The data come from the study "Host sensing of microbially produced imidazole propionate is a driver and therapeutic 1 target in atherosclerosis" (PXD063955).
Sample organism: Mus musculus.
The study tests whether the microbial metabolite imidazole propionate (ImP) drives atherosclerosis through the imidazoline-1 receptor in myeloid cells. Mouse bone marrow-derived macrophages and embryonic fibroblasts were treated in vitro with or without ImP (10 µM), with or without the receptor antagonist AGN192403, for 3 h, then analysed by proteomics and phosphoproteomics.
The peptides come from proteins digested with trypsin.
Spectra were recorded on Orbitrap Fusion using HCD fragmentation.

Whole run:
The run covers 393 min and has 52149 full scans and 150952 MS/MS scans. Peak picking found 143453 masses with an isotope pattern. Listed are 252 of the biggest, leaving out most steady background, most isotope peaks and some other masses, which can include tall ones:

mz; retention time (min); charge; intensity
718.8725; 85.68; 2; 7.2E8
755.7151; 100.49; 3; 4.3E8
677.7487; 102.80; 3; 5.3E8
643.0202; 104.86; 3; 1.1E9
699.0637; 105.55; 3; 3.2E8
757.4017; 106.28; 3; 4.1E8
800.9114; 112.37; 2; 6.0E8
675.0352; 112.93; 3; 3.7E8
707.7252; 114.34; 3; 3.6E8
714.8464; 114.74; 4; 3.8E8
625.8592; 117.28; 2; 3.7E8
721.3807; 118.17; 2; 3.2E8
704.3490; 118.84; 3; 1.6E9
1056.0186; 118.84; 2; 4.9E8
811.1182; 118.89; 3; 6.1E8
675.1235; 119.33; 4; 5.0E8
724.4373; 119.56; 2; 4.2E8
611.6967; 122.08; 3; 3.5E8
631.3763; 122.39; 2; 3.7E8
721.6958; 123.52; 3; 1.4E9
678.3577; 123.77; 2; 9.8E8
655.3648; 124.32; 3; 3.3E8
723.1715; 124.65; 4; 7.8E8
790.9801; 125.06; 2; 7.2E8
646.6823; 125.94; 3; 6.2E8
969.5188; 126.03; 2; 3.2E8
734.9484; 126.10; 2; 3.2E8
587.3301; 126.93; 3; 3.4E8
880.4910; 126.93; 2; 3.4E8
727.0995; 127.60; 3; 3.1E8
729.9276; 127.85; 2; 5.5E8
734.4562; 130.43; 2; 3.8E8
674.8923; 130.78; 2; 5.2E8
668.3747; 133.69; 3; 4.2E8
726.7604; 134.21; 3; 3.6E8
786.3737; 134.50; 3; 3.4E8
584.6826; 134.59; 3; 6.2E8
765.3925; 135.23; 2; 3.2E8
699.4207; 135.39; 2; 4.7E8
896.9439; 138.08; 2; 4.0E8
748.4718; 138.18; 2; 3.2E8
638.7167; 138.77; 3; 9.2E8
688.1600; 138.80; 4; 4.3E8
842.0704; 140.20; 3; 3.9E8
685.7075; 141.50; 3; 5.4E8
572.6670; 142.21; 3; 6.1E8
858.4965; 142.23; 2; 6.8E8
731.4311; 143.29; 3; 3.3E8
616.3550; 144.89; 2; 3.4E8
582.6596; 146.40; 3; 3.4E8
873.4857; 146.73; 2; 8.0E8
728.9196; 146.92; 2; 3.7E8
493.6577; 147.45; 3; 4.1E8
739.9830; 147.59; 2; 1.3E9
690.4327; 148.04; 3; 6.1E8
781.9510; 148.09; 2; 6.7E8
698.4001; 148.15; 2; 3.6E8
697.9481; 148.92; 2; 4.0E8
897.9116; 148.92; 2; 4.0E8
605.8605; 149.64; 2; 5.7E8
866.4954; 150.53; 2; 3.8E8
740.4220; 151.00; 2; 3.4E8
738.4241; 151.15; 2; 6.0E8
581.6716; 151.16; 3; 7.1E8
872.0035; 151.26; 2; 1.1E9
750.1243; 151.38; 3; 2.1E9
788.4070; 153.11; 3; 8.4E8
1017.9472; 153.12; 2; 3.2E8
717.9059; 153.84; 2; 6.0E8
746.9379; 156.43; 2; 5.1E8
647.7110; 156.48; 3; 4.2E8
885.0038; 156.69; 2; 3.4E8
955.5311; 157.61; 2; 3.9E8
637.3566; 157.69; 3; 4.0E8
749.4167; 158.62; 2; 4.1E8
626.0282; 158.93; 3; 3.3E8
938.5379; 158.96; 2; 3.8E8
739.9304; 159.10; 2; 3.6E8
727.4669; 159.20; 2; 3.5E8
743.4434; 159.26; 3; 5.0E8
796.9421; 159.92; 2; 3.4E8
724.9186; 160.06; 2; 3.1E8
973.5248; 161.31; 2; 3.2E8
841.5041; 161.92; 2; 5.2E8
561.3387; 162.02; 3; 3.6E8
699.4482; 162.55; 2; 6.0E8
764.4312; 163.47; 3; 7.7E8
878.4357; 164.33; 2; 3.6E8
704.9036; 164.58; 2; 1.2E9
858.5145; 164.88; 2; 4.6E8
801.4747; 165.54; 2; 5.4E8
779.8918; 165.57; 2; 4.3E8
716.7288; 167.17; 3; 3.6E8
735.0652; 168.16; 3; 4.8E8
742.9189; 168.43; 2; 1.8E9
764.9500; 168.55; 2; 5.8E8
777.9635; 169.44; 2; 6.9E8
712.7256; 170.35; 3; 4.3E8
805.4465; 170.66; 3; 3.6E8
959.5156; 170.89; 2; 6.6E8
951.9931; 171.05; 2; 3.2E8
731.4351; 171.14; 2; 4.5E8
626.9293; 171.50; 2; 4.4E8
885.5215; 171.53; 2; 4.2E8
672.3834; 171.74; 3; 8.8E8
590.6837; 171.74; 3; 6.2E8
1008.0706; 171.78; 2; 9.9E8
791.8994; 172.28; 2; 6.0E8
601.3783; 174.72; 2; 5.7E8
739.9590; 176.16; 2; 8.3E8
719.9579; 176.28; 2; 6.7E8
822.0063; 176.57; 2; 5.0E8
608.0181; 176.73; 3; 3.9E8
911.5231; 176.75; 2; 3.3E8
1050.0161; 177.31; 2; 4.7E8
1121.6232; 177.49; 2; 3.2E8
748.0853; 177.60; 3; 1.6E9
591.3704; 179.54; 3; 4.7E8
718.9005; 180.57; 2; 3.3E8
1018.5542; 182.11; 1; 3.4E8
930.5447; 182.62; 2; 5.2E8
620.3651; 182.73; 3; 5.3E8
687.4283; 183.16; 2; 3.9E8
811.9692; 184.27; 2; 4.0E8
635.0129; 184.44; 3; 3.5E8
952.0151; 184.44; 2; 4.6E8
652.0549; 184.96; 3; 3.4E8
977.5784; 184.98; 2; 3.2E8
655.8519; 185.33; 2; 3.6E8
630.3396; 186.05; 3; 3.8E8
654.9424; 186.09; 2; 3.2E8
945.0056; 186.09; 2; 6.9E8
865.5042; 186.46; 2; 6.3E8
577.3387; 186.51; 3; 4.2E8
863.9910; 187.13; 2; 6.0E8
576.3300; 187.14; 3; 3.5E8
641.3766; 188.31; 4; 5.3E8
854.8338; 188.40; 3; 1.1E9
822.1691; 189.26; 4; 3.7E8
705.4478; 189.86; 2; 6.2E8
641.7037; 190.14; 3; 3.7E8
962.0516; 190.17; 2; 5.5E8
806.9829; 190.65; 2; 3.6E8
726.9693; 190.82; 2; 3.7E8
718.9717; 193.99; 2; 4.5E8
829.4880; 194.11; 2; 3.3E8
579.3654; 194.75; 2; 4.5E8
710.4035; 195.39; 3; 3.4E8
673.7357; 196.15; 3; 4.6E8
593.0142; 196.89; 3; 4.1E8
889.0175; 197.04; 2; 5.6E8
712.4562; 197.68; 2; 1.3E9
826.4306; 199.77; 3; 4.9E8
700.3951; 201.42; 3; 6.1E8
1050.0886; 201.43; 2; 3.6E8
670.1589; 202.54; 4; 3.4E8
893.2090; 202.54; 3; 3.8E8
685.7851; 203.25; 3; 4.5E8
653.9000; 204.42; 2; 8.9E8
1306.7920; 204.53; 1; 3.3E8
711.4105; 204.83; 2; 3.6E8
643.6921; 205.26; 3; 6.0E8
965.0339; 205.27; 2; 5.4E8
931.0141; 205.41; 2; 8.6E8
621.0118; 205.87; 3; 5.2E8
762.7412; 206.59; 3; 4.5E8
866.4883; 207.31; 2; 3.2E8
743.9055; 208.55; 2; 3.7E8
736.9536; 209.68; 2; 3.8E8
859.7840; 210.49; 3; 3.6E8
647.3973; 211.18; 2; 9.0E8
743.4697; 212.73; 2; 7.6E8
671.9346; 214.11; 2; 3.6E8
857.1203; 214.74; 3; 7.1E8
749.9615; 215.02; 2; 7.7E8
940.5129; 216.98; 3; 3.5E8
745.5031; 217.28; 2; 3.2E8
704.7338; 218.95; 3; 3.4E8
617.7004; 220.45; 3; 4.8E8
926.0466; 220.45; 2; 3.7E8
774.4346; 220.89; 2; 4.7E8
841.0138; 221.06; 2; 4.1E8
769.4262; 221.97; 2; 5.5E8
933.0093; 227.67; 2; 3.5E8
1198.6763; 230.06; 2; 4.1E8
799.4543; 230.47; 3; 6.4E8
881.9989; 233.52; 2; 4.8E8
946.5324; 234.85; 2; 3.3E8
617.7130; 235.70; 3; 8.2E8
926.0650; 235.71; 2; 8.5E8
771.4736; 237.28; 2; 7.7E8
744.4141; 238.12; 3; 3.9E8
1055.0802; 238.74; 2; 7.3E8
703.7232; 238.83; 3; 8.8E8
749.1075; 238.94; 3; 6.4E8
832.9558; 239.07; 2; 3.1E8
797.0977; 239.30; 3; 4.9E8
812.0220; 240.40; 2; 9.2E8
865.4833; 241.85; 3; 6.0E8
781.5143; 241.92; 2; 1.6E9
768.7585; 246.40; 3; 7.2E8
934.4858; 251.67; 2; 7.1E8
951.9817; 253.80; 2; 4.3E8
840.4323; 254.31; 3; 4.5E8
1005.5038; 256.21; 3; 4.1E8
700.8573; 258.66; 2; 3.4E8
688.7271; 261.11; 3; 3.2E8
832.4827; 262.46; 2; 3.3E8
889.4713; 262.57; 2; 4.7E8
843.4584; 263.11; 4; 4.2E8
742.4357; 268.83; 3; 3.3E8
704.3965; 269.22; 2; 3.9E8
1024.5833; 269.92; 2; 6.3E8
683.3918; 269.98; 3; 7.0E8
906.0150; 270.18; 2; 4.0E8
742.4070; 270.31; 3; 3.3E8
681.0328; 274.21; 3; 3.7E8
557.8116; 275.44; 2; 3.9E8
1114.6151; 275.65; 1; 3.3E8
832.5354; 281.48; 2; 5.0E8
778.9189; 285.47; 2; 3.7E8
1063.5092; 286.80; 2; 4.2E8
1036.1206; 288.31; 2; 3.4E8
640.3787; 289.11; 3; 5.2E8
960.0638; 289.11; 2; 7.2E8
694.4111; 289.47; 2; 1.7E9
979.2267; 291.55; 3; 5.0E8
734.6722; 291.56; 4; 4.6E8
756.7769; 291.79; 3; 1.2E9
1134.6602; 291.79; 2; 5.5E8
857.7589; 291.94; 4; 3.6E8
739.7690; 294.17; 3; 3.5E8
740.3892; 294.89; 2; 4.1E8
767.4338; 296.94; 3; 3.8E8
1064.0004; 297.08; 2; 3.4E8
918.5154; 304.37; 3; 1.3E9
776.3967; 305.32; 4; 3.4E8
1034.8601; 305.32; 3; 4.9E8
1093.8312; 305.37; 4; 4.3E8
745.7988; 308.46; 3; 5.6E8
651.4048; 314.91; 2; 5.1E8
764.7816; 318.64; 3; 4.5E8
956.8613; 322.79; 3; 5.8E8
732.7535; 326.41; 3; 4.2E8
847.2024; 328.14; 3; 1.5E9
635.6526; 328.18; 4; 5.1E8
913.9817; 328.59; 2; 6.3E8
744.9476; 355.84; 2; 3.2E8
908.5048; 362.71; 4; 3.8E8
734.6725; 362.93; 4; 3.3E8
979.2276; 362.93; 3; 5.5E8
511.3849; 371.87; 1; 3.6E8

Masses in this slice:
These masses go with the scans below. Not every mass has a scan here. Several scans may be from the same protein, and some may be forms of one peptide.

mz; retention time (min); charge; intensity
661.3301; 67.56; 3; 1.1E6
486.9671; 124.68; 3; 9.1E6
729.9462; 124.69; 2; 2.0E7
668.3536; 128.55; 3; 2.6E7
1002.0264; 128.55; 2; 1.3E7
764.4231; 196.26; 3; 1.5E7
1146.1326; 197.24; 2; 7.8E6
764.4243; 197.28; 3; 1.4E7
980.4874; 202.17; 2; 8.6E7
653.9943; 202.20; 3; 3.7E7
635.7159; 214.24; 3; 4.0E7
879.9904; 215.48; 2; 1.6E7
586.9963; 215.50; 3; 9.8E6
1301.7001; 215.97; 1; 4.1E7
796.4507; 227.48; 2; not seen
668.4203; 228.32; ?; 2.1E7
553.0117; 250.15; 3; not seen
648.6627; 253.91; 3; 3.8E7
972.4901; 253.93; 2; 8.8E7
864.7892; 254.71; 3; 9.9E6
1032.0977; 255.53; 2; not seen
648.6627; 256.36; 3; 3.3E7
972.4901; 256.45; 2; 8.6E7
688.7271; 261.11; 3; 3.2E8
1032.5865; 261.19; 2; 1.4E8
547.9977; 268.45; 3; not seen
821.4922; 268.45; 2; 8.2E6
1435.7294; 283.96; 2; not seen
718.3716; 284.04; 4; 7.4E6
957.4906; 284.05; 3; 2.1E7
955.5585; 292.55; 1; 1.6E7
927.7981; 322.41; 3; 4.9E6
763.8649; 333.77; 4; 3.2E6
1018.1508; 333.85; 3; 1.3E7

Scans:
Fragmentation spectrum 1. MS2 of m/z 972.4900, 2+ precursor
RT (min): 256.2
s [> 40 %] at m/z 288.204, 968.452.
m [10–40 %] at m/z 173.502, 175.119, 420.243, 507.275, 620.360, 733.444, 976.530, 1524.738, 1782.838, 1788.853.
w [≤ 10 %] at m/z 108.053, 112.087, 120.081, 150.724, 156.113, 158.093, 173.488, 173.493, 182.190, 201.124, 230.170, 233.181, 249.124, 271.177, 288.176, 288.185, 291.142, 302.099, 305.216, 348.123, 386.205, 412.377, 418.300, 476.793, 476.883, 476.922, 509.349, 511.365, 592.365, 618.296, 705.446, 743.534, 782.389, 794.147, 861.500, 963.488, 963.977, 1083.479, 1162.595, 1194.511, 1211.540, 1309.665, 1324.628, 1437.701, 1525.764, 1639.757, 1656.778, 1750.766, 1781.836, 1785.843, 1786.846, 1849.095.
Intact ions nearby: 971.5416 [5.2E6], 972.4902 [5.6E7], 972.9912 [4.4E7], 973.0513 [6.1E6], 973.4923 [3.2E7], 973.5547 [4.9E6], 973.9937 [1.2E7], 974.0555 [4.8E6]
Explained peaks:
y1 +R 175.119
y2 +L 288.204
y6 782.389
y8 +GE 968.452
y9 +D 1083.479
y10 +Q 1211.540
y11 +L 1324.628
y12 +L 1437.701
y13 +S 1524.738
b1 +[TMTpro]-D 420.243
b2 +S 507.275
b3 +L 620.360
b4 +L 733.444
b5 +Q 861.500
b6 +D 976.530
b8 +GE 1162.595
b9 +F 1309.665
b12 +TMD 1656.778
y1-NH3 158.093
y2-NH3 271.177
y3-NH3 386.205
y5-NH3 618.296
y10-NH3 1194.511
b12-NH3 1639.757
a3 592.365
a4 705.446
precursor-H2O^2 963.488
precursor-NH3^2 963.977
int. SL 201.124
int. FT 249.124
int. DGE 302.099
int. TMD 348.123
imm(R-NH3) 112.087
imm(F) 120.081
cleaved tag 305.216
Possible peptides:
  [TMTpro]-DSLLQDGEFTMDLR, secure, 99%
Source protein: Profilin-1 (Pfn1, P62962)

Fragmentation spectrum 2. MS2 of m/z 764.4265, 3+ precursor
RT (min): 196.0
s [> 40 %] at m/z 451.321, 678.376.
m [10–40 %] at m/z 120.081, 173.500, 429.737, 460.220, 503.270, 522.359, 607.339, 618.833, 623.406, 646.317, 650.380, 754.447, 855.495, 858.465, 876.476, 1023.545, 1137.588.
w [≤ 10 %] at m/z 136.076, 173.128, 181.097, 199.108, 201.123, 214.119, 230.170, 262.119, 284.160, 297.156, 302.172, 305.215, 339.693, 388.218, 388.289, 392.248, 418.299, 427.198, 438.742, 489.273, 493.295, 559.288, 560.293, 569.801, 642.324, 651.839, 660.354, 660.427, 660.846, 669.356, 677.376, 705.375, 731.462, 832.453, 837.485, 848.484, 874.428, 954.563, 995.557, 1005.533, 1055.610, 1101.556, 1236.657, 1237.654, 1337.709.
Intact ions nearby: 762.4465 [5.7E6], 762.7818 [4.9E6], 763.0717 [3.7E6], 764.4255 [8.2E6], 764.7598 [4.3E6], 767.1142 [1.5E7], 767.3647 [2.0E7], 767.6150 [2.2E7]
Explained peaks:
y1 +K[TMTpro] 451.321
y2 +A 522.359
y3 +T 623.406
y4 +M 754.447
y5 +T 855.495
y6 +V 954.563
y7 +T 1055.610
b1 +[TMTpro]-S 392.248
b2 +T 493.295
b4 +GG 607.339
b5 +A 678.376
b7 +PT 876.476
b8 +F 1023.545
b9 +N 1137.588
b10 +V 1236.657
b11 +T 1337.709
y5-H2O 837.485
b7-H2O 858.465
b8-H2O 1005.533
a5 650.380
a7 848.484
a8 995.557
int. VT-CO 173.128
int. PT-H2O 181.097
int. PT 199.108
int. VT 201.123
int. NV 214.119
int. FN 262.119
int. TVT-H2O 284.160
int. TVT 302.172
int. PTFN 460.220
int. PTFNV 559.288
imm(F) 120.081
cleaved tag 305.215
b10 iso1 1237.654
Possible peptides:
  [TMTpro]-STGGAPTFNVTVTMTAK[TMTpro], secure, 99%
Source protein: Profilin-1 (Pfn1, P62962)

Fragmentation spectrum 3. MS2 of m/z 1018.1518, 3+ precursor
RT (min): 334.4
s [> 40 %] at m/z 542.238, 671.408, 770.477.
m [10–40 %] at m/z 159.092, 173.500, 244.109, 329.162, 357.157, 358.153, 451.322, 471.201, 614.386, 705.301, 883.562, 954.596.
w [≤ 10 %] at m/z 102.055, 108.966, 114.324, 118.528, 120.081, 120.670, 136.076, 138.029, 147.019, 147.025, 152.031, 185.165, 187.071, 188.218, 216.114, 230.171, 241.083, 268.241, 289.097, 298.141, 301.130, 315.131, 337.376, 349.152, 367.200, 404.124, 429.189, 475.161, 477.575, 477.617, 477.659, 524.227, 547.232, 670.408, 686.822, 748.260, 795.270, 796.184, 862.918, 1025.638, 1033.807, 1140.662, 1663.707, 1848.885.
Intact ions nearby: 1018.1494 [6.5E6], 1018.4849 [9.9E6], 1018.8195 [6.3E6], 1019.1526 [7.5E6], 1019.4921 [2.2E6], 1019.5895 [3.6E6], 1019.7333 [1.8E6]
Explained peaks:
y1 +K[TMTpro] 451.322
y2 +Y 614.386
y3 +G 671.408
y4 +V 770.477
y5 +I 883.562
y6 +A 954.596
y7 +A 1025.638
y8 +D 1140.662
b3 +[Acetyl]-AGW 357.157
b4 +N 471.201
b5 +A 542.238
b6 +Y 705.301
b5-H2O 524.227
a3 329.162
int. AD 187.071
int. GW-CO 216.114
int. GW 244.109
int. C[Carbamidomethyl]Q 289.097
int. WN 301.130
int. QDA 315.131
int. NAY 349.152
int. GWN 358.153
int. C[Carbamidomethyl]QD 404.124
int. GWNA 429.189
int. C[Carbamidomethyl]QDA 475.161
imm(Y) 136.076
imm(W) 159.092
Possible peptides:
  [Acetyl]-AGWNAYIDSLM[Oxidation]ADGTC[Carbamidomethyl]QDAAIVGYK[TMTpro], secure, 99%
Source protein: Profilin-1 (Pfn1, P62962)

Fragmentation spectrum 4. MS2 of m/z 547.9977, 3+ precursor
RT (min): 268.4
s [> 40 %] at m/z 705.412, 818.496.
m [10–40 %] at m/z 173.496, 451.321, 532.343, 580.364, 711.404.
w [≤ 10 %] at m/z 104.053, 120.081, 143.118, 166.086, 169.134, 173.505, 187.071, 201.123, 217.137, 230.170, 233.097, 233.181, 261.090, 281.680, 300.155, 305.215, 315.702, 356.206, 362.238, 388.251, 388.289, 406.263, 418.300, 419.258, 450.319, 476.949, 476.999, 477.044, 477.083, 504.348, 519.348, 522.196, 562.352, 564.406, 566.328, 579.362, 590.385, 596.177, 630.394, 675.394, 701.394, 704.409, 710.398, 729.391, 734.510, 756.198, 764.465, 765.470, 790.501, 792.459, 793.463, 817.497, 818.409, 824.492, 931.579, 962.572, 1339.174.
Explained peaks:
y1 +K[TMTpro] 451.321
y2 +E 580.364
y3 +M 711.404
y3^2 356.206
y4 +I 824.492
b1 +[TMTpro]-T 406.263
b2 +L 519.348
b3 +A 590.385
b4 +D 705.412
b5 +I 818.496
b6 +I 931.579
y2-H2O 562.352
y2-H2O^2 281.680
a5 790.501
int. AD 187.071
int. ME-CO 233.097
int. ME 261.090
int. LAD 300.155
imm(M) 104.053
cleaved tag 305.215
Possible peptides:
  [TMTpro]-TLADIIMEK[TMTpro], secure, 99%
Source protein: Bystin (Bysl, O54825)

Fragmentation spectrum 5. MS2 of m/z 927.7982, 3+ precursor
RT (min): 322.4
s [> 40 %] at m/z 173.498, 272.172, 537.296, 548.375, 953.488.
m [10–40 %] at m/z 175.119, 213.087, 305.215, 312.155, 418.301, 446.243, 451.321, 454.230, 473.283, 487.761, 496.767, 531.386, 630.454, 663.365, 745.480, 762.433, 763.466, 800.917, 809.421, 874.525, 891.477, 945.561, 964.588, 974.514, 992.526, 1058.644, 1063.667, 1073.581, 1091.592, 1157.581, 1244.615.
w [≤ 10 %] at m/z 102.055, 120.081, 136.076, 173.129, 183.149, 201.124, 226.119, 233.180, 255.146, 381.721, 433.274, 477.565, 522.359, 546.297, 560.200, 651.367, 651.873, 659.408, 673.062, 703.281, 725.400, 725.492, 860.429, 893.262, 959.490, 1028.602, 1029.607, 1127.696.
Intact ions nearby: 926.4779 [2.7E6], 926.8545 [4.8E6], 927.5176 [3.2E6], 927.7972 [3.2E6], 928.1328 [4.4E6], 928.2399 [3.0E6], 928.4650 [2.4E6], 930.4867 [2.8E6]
Explained peaks:
y1 +R 175.119
y2 +P 272.172
y6 725.400
y8 +PM 953.488
y10 +GF 1157.581
y11 +S 1244.615
b1 +[TMTpro]-Q 433.274
b3 +TE 663.365
b4 +V 762.433
b5 +E 891.477
b6 +T 992.526
b7 +V 1091.592
y2-NH3 255.146
b6-H2O 974.514
b7-H2O 1073.581
int. PQLD 454.230
imm(E) 102.055
imm(F) 120.081
cleaved tag 305.215
Possible peptides:
  [TMTpro]-QTEVETVMSEVSGFPMPQLDPR, secure, 99%
Source protein: Bystin (Bysl, O54825)

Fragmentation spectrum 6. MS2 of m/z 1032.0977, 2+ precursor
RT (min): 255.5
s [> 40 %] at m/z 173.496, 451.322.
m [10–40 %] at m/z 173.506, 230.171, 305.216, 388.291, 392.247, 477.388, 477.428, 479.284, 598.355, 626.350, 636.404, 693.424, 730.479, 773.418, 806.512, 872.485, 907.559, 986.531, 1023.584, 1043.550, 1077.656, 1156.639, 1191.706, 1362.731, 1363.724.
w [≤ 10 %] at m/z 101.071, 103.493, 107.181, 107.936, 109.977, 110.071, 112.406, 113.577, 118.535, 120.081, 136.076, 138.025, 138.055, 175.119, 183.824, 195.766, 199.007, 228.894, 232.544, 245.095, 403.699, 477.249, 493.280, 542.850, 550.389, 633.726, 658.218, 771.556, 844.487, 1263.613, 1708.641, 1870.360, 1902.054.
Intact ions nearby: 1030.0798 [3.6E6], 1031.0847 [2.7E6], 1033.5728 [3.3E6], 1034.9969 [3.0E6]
Explained peaks:
y1 +K[TMTpro] 451.322
y3 +GQ 636.404
y4 +G 693.424
y5 +L 806.512
y6 +T 907.559
y8 +GL 1077.656
y9 +N 1191.706
b1 +[TMTpro]-S 392.247
b2 +S 479.284
b3 +F 626.350
b4 +F 773.418
b5 +V 872.485
b6 +N 986.531
b7 +G 1043.550
b8 +L 1156.639
a3 598.355
a5 844.487
precursor-NH3^2 1023.584
imm(Q) 101.071
imm(F) 120.081
cleaved tag 305.216
Possible peptides:
  [TMTpro]-SSFFVNGLTLGGQK[TMTpro], secure, 99%
Source protein: Profilin-1 (Pfn1, P62962)

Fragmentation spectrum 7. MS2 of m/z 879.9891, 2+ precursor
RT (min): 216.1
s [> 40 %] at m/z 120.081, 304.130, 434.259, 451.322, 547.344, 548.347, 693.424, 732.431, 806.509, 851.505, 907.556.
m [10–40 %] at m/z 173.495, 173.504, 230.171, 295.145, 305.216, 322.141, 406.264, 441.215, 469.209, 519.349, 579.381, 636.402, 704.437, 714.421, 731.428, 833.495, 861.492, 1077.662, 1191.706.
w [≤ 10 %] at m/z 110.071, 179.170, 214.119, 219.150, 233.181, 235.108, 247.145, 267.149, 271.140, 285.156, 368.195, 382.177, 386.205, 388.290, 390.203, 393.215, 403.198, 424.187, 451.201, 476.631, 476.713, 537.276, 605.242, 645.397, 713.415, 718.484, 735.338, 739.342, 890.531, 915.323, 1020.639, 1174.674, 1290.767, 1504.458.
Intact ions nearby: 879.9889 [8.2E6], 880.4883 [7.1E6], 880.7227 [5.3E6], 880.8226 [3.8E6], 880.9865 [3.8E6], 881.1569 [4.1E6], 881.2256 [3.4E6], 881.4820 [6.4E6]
Compared with scan 6, this peptide measures about 304.22 Da lighter. The peaks in common include scan 6's y1, y3, y4, y5, y6, y8 and y9. Shifted by that mass: that scan's b3 to 322.141, b4 to 469.209, b7 to 739.342.
Explained peaks:
y1 +K[TMTpro] 451.322
y2 +Q 579.381
y3 +G 636.402
y4 +G 693.424
y5 +L 806.509
y6 +T 907.556
y7 +L 1020.639
y8 +G 1077.662
y9 +N 1191.706
y10 +V 1290.767
b3 +SSF 322.141
b4 +F 469.209
b7 +VNG 739.342
y6-NH3 890.531
y9-NH3 1174.674
b3-H2O 304.130
b4-H2O 451.201
a4 441.215
int. VN 214.119
int. FV-CO 219.150
int. SF 235.108
int. FV 247.145
int. FF-CO 267.149
int. VNG 271.140
int. NGL 285.156
int. FF 295.145
int. SFF 382.177
int. NGLT 386.205
imm(F) 120.081
cleaved tag 305.216
Possible peptides:
  SSFFVNGLTLGGQK[TMTpro], secure, 99%
Source protein: Profilin-1 (Pfn1, P62962)

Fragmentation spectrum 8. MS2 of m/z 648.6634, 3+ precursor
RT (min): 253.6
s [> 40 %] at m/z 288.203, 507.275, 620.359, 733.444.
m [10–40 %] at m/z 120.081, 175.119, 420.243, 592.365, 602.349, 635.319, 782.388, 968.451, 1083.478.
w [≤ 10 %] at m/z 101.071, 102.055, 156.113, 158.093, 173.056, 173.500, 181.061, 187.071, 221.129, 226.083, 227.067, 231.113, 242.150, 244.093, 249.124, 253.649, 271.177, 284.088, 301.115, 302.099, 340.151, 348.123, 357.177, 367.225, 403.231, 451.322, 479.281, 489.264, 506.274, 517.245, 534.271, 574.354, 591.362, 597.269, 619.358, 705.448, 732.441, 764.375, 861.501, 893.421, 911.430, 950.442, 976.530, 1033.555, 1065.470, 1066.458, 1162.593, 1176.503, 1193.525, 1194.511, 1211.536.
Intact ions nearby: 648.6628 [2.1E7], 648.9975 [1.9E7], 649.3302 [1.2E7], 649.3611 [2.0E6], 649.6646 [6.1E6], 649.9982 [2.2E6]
The same neutral mass as scan 1, in a different charge state, but 3 min earlier. Recurring here: that scan's b6, b8, y1, y2, y6, y8, y9 and y10.
Explained peaks:
y1 +R 175.119
y2 +L 288.203
y3 +D 403.231
y4 +M 534.271
y5 +T 635.319
y6 +F 782.388
y7 +E 911.430
y8 +G 968.451
y9 +D 1083.478
y10 +Q 1211.536
b1 +[TMTpro]-D 420.243
b2 +S 507.275
b3 +L 620.359
b4 +L 733.444
b5 +Q 861.501
b6 +D 976.530
b7 +G 1033.555
b8 +E 1162.593
y1-NH3 158.093
y2-NH3 271.177
y4-NH3 517.245
y6-H2O 764.375
y7-H2O 893.421
y8-H2O 950.442
y9-H2O 1065.470
y9-NH3 1066.458
y10-H2O 1193.525
y10-NH3 1194.511
y10-H2O^2 597.269
b2-H2O 489.264
b3-H2O 602.349
a2 479.281
a3 592.365
a4 705.448
int. DG 173.056
int. GE 187.071
int. FT-CO 221.129
int. FT-H2O 231.113
int. LQ 242.150
int. QD 244.093
int. FT 249.124
int. DGE-H2O 284.088
int. QDG 301.115
int. DGE 302.099
int. TMD 348.123
int. LQD 357.177
imm(Q) 101.071
imm(E) 102.055
imm(F) 120.081
Possible peptides:
  [TMTpro]-DSLLQDGEFTMDLR, secure, 99%
Source protein: Profilin-1 (Pfn1, P62962)

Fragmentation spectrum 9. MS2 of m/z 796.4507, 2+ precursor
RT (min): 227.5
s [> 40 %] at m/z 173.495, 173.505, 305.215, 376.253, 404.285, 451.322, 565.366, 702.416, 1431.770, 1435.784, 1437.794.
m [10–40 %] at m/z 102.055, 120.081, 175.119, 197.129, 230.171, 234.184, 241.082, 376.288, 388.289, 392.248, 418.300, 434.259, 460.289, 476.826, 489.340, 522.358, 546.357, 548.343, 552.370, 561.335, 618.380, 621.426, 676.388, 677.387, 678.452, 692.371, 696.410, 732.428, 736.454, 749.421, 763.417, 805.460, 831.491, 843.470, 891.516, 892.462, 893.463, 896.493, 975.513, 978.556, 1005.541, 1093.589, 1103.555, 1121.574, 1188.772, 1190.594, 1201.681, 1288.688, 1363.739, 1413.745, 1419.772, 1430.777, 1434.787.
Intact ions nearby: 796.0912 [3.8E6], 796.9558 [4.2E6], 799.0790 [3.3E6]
Explained peaks:
y1 +K[TMTpro] 451.322
y2 +N 565.366
y3 +M 696.410
y4 +F 843.470
y6 +EM 1103.555
b1 +[TMTpro]-A 376.253
b2 +I 489.340
b3 +E 618.380
b4 +M 749.421
b5 +F 896.493
y2-NH3 548.343
imm(E) 102.055
imm(F) 120.081
cleaved tag 305.215
Possible peptides:
  [TMTpro]-AIEMFMNK[TMTpro], probable, 90%
Source protein: Bystin (Bysl, O54825)
Probably co-isolated: [TMTpro]-EIESEIDSEEELINK[TMTpro]/3 at m/z 795.76, with b3 676.388, y3 678.452, b4 763.417, b5 892.462, b6 1005.541

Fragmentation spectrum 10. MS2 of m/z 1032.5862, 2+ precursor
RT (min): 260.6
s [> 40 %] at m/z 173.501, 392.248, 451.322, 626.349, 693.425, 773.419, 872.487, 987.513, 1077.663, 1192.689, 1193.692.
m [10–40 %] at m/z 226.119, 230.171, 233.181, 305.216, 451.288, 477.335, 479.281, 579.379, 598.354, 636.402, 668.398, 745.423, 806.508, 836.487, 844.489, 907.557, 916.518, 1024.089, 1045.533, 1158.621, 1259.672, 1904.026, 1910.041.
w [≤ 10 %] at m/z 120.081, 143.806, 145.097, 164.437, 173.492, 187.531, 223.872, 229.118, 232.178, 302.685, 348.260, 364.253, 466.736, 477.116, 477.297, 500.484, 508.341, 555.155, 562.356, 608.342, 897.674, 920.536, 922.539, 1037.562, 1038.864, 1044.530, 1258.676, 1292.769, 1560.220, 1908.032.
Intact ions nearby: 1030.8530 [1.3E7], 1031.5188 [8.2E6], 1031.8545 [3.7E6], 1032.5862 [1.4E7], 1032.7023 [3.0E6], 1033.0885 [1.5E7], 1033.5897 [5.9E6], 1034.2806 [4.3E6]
Relative to scan 6, this peptide measures about 0.98 Da heavier. The peaks in common include scan 6's b4, b5, y1, y3, y4, y5, y6 and y8. Moved by the same mass: that scan's b6 to 987.513, b7 to 1044.530, y9 to 1192.689.
Explained peaks:
y1 +K[TMTpro] 451.322
y2 +Q 579.379
y3 +G 636.402
y4 +G 693.425
y5 +L 806.508
y6 +T 907.557
y8 +GL 1077.663
y9 +N[Deamidated] 1192.689
b1 +[TMTpro]-S 392.248
b2 +S 479.281
b3 +F 626.349
b4 +F 773.419
b5 +V 872.487
b6 +N[Deamidated] 987.513
b7 +G 1044.530
b9 +LT 1258.676
y2-NH3 562.356
b3-H2O 608.342
a1 364.253
a2 451.288
a3 598.354
a4 745.423
a5 844.489
imm(F) 120.081
cleaved tag 305.216
y9 iso1 1193.692
b9 iso1 1259.672
Possible peptides:
  [TMTpro]-SSFFVN[Deamidated]GLTLGGQK[TMTpro], secure, 99%
Source protein: Profilin-1 (Pfn1, P62962)

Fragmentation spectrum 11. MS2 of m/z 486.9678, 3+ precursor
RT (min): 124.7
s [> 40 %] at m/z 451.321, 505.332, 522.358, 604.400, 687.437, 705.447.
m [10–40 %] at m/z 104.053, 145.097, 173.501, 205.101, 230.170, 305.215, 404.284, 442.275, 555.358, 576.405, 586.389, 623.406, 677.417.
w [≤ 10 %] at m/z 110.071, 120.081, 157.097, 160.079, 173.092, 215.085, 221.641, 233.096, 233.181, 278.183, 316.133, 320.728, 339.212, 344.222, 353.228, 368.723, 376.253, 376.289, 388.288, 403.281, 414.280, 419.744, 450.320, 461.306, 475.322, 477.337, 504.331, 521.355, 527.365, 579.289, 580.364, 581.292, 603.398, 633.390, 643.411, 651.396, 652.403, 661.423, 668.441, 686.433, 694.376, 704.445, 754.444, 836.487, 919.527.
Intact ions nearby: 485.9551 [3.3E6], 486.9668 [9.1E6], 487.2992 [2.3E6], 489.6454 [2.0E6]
Relative to scan 2, this peptide measures about 832.38 Da lighter. Shared peaks include that scan's y1, y2, y3 and y4. Moved by the same mass: scan 2's b10 to 404.284 (b1 here), b11 to 505.332 (b2 here).
Explained peaks:
y1 +K[TMTpro] 451.321
y2 +A 522.358
y3 +T 623.406
y4 +M 754.444
b1 +[TMTpro]-V 404.284
b2 +T 505.332
b3 +V 604.400
b4 +T 705.447
b5 +M 836.487
y4-H2O^2 368.723
b3-H2O 586.389
b4-H2O 687.437
b6-H2O 919.527
a1 376.289
a2 477.337
a3 576.405
int. TA-CO 145.097
int. TA 173.092
int. TM-CO 205.101
int. TM-H2O 215.085
int. TM 233.096
imm(M) 104.053
cleaved tag 305.215
Possible peptides:
  [TMTpro]-VTVTMTAK[TMTpro], secure, 99%
Source protein: Profilin-1 (Pfn1, P62962)

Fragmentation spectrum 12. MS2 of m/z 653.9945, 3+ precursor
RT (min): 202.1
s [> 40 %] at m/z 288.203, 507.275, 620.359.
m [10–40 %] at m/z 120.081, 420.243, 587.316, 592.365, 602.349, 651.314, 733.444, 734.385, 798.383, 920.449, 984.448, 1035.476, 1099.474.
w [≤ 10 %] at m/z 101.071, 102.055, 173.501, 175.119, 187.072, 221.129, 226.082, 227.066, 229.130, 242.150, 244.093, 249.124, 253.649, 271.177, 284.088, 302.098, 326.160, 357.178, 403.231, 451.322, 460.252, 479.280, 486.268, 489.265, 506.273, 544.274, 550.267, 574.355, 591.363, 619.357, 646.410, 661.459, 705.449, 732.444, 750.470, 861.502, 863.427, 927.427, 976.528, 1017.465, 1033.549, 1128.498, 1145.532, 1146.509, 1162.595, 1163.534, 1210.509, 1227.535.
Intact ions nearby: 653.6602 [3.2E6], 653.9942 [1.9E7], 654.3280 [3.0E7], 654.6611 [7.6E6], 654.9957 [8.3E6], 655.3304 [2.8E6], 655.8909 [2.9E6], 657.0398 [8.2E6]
Relative to scan 8, this peptide measures about 15.99 Da heavier. Recurring here: that scan's b4, b5, b6, b7, b8, y1, y2 and y3. Moved by the same mass: that scan's y4 to 550.267, y5 to 651.314, y6 to 798.383, y7 to 927.427, y8 to 984.448.
Explained peaks:
y1 +R 175.119
y2 +L 288.203
y3 +D 403.231
y4 +M[Oxidation] 550.267
y5 +T 651.314
y5^2 326.160
y6 +F 798.383
y7 +E 927.427
y8 +G 984.448
y9 +D 1099.474
y10 +Q 1227.535
b1 +[TMTpro]-D 420.243
b2 +S 507.275
b3 +L 620.359
b4 +L 733.444
b5 +Q 861.502
b6 +D 976.528
b7 +G 1033.549
b8 +E 1162.595
y2-NH3 271.177
y4-CH4SO 486.268
y5-CH4SO 587.316
y6-CH4SO 734.385
y7-CH4SO 863.427
y8-CH4SO 920.449
y9-CH4SO 1035.476
y10-CH4SO 1163.534
y10-NH3 1210.509
b2-H2O 489.265
b3-H2O 602.349
a2 479.280
a3 592.365
a4 705.449
int. GE 187.072
int. FT-CO 221.129
int. LQ 242.150
int. QD 244.093
int. FT 249.124
int. DGE-H2O 284.088
int. DGE 302.098
int. LQD 357.178
imm(Q) 101.071
imm(E) 102.055
imm(F) 120.081
Possible peptides:
  [TMTpro]-DSLLQDGEFTM[Oxidation]DLR, secure, 99%
Source protein: Profilin-1 (Pfn1, P62962)

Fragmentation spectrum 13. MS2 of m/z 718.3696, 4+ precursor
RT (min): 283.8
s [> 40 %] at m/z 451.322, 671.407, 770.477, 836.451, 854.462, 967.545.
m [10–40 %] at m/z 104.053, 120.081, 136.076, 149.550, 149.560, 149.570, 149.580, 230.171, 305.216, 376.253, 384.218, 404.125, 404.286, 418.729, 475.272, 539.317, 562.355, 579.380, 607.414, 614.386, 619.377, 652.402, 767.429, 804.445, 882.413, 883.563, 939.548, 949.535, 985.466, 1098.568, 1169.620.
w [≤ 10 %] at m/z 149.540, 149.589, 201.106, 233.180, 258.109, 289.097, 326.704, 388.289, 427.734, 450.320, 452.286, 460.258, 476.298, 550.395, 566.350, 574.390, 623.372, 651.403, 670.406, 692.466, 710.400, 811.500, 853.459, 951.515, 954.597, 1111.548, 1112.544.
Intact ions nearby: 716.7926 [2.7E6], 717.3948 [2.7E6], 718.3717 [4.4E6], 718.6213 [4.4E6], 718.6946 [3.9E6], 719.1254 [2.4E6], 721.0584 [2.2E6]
Compared with scan 3, this peptide measures about 181.98 Da lighter. The peaks in common include scan 3's y1, y2, y3, y4, y5 and y6.
Explained peaks:
y1 +K[TMTpro] 451.322
y2 +Y 614.386
y3 +G 671.407
y4 +V 770.477
y5 +I 883.563
y6 +A 954.597
b1 +[TMTpro]-A 376.253
b2 +Y 539.317
b3 +I 652.402
b4 +D 767.429
b5 +S 854.462
b6 +L 967.545
b8 +MA 1169.620
b5-H2O 836.451
b6-H2O 949.535
a6 939.548
int. DAA 258.109
int. C[Carbamidomethyl]Q 289.097
int. C[Carbamidomethyl]QD 404.125
imm(M) 104.053
imm(Y) 136.076
cleaved tag 305.216
Possible peptides:
  [TMTpro]-AYIDSLMADGTC[Carbamidomethyl]QDAAIVGYK[TMTpro], secure, 99%
Source protein: Profilin-1 (Pfn1, P62962)

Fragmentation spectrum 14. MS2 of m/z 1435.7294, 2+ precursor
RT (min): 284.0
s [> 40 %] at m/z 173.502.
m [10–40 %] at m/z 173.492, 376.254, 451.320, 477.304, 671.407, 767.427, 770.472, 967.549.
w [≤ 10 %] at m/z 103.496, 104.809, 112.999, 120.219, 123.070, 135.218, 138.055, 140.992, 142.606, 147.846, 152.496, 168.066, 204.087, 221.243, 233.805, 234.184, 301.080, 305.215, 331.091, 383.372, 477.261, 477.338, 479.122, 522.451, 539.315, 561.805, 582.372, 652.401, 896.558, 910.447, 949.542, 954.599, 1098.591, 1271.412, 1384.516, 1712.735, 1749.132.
The same neutral mass as scan 13, in a different charge state and at about the same time. The peaks in common include that scan's b2, b3, b4, b6, y1, y3, y4 and y6.
Explained peaks:
y1 +K[TMTpro] 451.320
y3 +GY 671.407
y4 +V 770.472
y6 +AI 954.599
b1 +[TMTpro]-A 376.254
b2 +Y 539.315
b3 +I 652.401
b4 +D 767.427
b6 +SL 967.549
b7 +M 1098.591
b6-H2O 949.542
cleaved tag 305.215
Possible peptides:
  [TMTpro]-AYIDSLMADGTC[Carbamidomethyl]QDAAIVGYK[TMTpro], secure, 99%
Source protein: Profilin-1 (Pfn1, P62962)

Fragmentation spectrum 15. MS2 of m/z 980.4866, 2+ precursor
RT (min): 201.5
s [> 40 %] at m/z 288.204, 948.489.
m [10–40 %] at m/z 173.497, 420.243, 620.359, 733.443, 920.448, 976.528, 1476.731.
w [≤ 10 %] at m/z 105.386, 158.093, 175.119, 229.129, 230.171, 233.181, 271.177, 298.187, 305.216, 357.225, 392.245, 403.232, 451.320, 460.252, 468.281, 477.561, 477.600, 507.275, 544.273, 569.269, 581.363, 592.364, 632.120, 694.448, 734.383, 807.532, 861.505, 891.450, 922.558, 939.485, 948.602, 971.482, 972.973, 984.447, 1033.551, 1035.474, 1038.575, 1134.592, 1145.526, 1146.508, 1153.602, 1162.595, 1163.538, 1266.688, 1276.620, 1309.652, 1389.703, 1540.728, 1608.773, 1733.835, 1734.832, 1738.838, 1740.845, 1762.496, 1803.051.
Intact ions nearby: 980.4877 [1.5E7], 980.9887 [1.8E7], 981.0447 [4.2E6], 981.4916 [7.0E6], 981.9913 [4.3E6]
Same neutral mass as scan 12, in a different charge state. Shared peaks include that scan's b5, b6, b7, b8, y1, y2, y3 and y8.
Explained peaks:
y1 +R 175.119
y2 +L 288.204
y3 +D 403.232
y8 984.447
y13 1540.728
b1 +[TMTpro]-D 420.243
b2 +S 507.275
b3 +L 620.359
b4 +L 733.443
b5 +Q 861.505
b6 +D 976.528
b7 +G 1033.551
b8 +E 1162.595
b9 +F 1309.652
y1-NH3 158.093
y2-NH3 271.177
y6-CH4SO 734.383
y8-CH4SO 920.448
y9-CH4SO 1035.474
y10-CH4SO 1163.538
y11-CH4SO 1276.620
y12-CH4SO 1389.703
y13-CH4SO 1476.731
b12-CH4SO 1608.773
a1 392.245
a3 592.364
a8 1134.592
precursor-CH4SO^2 948.489
precursor-H2O^2 971.482
cleaved tag 305.216
Possible peptides:
  [TMTpro]-DSLLQDGEFTM[Oxidation]DLR, secure, 99%
Source protein: Profilin-1 (Pfn1, P62962)

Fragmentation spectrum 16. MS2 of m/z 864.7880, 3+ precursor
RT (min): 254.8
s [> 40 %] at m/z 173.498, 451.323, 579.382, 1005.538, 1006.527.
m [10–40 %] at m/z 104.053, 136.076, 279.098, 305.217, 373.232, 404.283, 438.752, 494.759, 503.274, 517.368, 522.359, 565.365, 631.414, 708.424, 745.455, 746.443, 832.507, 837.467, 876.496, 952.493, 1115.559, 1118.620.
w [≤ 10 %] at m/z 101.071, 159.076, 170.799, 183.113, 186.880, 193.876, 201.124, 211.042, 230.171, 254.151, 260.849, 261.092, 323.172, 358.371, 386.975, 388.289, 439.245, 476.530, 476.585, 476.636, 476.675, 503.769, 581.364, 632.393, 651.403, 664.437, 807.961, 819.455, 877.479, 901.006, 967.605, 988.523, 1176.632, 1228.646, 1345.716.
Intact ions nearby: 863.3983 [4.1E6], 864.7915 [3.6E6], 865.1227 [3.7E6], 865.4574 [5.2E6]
Explained peaks: none
Possible peptides: no confident match

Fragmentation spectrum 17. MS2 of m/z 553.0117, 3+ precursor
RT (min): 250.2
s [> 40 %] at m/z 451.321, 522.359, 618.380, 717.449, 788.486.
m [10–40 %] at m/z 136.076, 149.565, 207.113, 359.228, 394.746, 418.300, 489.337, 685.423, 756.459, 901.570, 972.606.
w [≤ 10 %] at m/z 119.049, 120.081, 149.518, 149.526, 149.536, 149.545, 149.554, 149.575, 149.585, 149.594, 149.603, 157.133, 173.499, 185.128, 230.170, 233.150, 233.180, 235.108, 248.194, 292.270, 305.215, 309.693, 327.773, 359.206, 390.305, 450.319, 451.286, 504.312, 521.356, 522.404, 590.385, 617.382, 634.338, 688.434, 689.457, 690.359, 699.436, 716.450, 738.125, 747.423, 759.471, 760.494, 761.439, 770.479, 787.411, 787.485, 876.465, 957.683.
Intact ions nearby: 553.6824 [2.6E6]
Explained peaks:
y1 +K[TMTpro] 451.321
y2 +A 522.359
y3 +Y 685.423
y4 +A 756.459
b1 +[TMTpro]-L 418.300
b2 +A 489.337
b3 +E 618.380
b4 +V 717.449
b5 +A 788.486
b6 +L 901.570
b7 +A 972.606
b4-H2O 699.436
b5-H2O 770.479
a1 390.305
a3 590.385
a4 689.457
a5 760.494
int. AL-CO 157.133
int. AL 185.128
int. AY-CO 207.113
int. AY 235.108
imm(Y) 136.076
cleaved tag 305.215
Possible peptides:
  [TMTpro]-LAEVALAYAK[TMTpro], secure, 99%
Source protein: Delta-aminolevulinic acid dehydratase (Alad, P10518)

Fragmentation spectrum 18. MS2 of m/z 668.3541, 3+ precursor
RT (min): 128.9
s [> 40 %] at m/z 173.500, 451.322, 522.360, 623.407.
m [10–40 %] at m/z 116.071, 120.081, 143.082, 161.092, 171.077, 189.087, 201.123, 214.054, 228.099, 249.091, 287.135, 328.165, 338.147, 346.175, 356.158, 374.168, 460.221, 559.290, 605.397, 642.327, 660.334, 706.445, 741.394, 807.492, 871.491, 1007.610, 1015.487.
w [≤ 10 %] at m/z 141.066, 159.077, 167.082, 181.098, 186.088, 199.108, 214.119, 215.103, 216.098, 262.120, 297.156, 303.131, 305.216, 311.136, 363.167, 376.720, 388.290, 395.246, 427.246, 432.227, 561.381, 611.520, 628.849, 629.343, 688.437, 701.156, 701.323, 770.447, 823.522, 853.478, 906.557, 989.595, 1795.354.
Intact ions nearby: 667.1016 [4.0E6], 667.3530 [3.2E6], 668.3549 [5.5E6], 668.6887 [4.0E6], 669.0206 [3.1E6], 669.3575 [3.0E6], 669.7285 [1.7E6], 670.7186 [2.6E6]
Against scan 2, the neutral mass is about 288.22 Da lighter. The peaks in common include scan 2's y1, y2 and y3.
Explained peaks:
y1 +K[TMTpro] 451.322
y2 +A 522.360
y3 +T 623.407
y4 +M[Oxidation] 770.447
y5 +T 871.491
b2 +ST 189.087
b4 +GG 303.131
b5 +A 374.168
y3-H2O 605.397
y4-CH4SO 706.445
y4-H2O^2 376.720
y5-CH4SO 807.492
y5-H2O 853.478
y5-H2O^2 427.246
y6-CH4SO 906.557
y7-CH4SO 1007.610
b2-H2O 171.077
b3-H2O 228.099
b5-H2O 356.158
b8-H2O 701.323
b11-H2O 1015.487
a2 161.092
a5 346.175
int. TG-H2O 141.066
int. TG 159.077
int. PT-H2O 181.098
int. GGA 186.088
int. PT 199.108
int. VT 201.123
int. NV 214.119
int. TGG 216.098
int. TM[Oxidation] 249.091
int. FN 262.120
int. TGGA 287.135
int. TFN 363.167
int. PTFN 460.221
int. PTFNV 559.290
int. PTFNVT 660.334
imm(F) 120.081
cleaved tag 305.216
Possible peptides:
  STGGAPTFNVTVTM[Oxidation]TAK[TMTpro], secure, 99%
Source protein: Profilin-1 (Pfn1, P62962)

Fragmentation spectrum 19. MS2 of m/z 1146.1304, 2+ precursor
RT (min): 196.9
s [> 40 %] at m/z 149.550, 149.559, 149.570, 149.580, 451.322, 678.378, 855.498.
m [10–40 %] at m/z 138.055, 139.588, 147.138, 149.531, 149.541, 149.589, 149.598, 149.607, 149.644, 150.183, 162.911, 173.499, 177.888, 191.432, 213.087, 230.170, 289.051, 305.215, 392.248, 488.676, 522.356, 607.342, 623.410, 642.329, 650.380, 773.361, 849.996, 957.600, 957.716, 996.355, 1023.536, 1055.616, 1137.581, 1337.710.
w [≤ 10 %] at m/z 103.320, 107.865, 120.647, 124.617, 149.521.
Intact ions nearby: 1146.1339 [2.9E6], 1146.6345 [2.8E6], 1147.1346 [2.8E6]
Same neutral mass as scan 2, in a different charge state. The peaks in common include scan 2's b4, b5, b11, y1, y2, y3, y5 and y7.
Explained peaks:
y1 +K[TMTpro] 451.322
y2 +A 522.356
y3 +T 623.410
y5 +TM 855.498
y7 +TV 1055.616
b1 +[TMTpro]-S 392.248
b4 +TGG 607.342
b5 +A 678.378
b11 1337.710
a5 650.380
cleaved tag 305.215
Possible peptides:
  [TMTpro]-STGGAPTFNVTVTMTAK[TMTpro], secure, 99%
Source protein: Profilin-1 (Pfn1, P62962)

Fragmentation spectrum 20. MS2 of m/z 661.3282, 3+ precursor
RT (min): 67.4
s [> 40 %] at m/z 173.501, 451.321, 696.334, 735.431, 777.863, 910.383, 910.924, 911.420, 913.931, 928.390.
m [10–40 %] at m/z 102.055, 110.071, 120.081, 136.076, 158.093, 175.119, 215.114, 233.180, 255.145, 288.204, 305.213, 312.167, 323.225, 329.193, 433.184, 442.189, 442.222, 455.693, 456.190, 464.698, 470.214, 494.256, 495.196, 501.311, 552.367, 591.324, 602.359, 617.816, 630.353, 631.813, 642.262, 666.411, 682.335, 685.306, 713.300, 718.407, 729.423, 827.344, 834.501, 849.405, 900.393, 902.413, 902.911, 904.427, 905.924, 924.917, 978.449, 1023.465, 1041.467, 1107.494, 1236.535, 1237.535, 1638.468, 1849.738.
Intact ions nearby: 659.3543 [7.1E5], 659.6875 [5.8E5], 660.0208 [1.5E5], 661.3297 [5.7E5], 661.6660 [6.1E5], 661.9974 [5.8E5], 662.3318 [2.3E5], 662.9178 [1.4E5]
Explained peaks:
y1 +R 175.119
y3 +GP 329.193
y5 +YV 591.324
y7 +EE 849.405
y8 +E 978.449
y9 +E 1107.494
y10 +E 1236.535
b8^2 631.813
b9^2 +E 696.334
b10^2 +Y 777.863
b13^2 +VGP 904.427
y1-NH3 158.093
y2-NH3 255.145
y3-NH3 312.167
b2-NH3 501.311
b3-NH3 630.353
b4-NH3 729.423
b6-NH3^2 494.256
imm(E) 102.055
imm(Y) 136.076
cleaved tag 305.213
y10 iso1 1237.535
Possible peptides:
  [TMTpro]-GREVEEEEEYVGPR, probable, 90%
Source protein: Bystin (Bysl, O54825)

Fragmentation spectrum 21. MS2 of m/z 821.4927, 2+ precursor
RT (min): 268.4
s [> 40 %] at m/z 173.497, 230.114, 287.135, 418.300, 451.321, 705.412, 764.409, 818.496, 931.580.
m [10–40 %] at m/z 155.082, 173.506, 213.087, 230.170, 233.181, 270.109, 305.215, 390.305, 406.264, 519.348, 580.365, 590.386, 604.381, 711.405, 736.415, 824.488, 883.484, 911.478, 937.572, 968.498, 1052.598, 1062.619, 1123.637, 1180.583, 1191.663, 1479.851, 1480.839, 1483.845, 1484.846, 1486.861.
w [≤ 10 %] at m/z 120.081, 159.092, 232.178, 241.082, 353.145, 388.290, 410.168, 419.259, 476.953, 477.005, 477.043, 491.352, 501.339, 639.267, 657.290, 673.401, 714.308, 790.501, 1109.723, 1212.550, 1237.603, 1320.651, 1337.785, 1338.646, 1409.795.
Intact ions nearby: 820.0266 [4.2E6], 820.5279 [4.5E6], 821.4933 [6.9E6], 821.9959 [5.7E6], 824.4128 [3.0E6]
Same neutral mass as scan 4, at another charge and at about the same time. The peaks in common include scan 4's b3, b4, b5, b6, y1, y2, y3 and y4.
Explained peaks:
y1 +K[TMTpro] 451.321
y2 +E 580.365
y3 +M 711.405
y4 +I 824.488
y5 +I 937.572
y6 +D 1052.598
y7 +A 1123.637
b1 +[TMTpro]-T 406.264
b2 +L 519.348
b3 +A 590.386
b4 +D 705.412
b5 +I 818.496
b6 +I 931.580
b7 +M 1062.619
b8 +E 1191.663
b2-H2O 501.339
a2 491.352
a5 790.501
cleaved tag 305.215
Possible peptides:
  [TMTpro]-TLADIIMEK[TMTpro], secure, 99%
Source protein: Bystin (Bysl, O54825)

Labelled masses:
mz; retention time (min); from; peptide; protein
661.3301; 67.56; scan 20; [TMTpro]-GREVEEEEEYVGPR; Bysl
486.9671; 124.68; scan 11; [TMTpro]-VTVTMTAK[TMTpro]; Pfn1
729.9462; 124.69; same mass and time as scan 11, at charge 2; [TMTpro]-VTVTMTAK[TMTpro]; Pfn1
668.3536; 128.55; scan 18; STGGAPTFNVTVTM[Oxidation]TAK[TMTpro]; Pfn1
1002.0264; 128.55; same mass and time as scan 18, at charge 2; STGGAPTFNVTVTM[Oxidation]TAK[TMTpro]; Pfn1
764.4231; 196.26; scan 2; [TMTpro]-STGGAPTFNVTVTMTAK[TMTpro]; Pfn1
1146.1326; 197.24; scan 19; [TMTpro]-STGGAPTFNVTVTMTAK[TMTpro]; Pfn1
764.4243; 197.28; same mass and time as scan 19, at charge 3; [TMTpro]-STGGAPTFNVTVTMTAK[TMTpro]; Pfn1
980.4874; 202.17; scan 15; [TMTpro]-DSLLQDGEFTM[Oxidation]DLR; Pfn1
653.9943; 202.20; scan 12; [TMTpro]-DSLLQDGEFTM[Oxidation]DLR; Pfn1
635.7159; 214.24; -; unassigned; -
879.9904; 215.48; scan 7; SSFFVNGLTLGGQK[TMTpro]; Pfn1
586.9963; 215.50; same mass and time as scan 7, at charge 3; SSFFVNGLTLGGQK[TMTpro]; Pfn1
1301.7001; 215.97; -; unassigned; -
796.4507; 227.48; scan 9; [TMTpro]-AIEMFMNK[TMTpro]; Bysl
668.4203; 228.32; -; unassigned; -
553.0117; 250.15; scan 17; [TMTpro]-LAEVALAYAK[TMTpro]; Alad
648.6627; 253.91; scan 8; [TMTpro]-DSLLQDGEFTMDLR; Pfn1
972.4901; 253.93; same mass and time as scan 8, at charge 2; [TMTpro]-DSLLQDGEFTMDLR; Pfn1
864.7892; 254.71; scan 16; unassigned; -
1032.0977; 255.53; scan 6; [TMTpro]-SSFFVNGLTLGGQK[TMTpro]; Pfn1
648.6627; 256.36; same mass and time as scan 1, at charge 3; [TMTpro]-DSLLQDGEFTMDLR; Pfn1
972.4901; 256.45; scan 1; [TMTpro]-DSLLQDGEFTMDLR; Pfn1
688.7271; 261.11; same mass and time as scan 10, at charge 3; [TMTpro]-SSFFVN[Deamidated]GLTLGGQK[TMTpro]; Pfn1
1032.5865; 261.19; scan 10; [TMTpro]-SSFFVN[Deamidated]GLTLGGQK[TMTpro]; Pfn1
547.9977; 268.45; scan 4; [TMTpro]-TLADIIMEK[TMTpro]; Bysl
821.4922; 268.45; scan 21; [TMTpro]-TLADIIMEK[TMTpro]; Bysl
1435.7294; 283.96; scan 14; [TMTpro]-AYIDSLMADGTC[Carbamidomethyl]QDAAIVGYK[TMTpro]; Pfn1
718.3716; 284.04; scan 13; [TMTpro]-AYIDSLMADGTC[Carbamidomethyl]QDAAIVGYK[TMTpro]; Pfn1
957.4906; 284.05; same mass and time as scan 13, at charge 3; [TMTpro]-AYIDSLMADGTC[Carbamidomethyl]QDAAIVGYK[TMTpro]; Pfn1
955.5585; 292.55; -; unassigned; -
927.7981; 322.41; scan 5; [TMTpro]-QTEVETVMSEVSGFPMPQLDPR; Bysl
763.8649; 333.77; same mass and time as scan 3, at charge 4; [Acetyl]-AGWNAYIDSLM[Oxidation]ADGTC[Carbamidomethyl]QDAAIVGYK[TMTpro]; Pfn1
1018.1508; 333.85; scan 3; [Acetyl]-AGWNAYIDSLM[Oxidation]ADGTC[Carbamidomethyl]QDAAIVGYK[TMTpro]; Pfn1

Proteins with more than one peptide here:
- Scans 1, 2, 3, 6, 7, 8, 10, 11, 12, 13, 14, 15, 18 and 19: 6 peptides of Profilin-1 (Pfn1, P62962). These scans cover residues 2-26, 57-70, 76-89 and 92-108 of its 140 residues.
- Scans 4, 5, 9, 20 and 21: 4 peptides of Bystin (Bysl, O54825). These scans cover residues 39-52, 131-138, 145-153 and 158-179 of its 436 residues.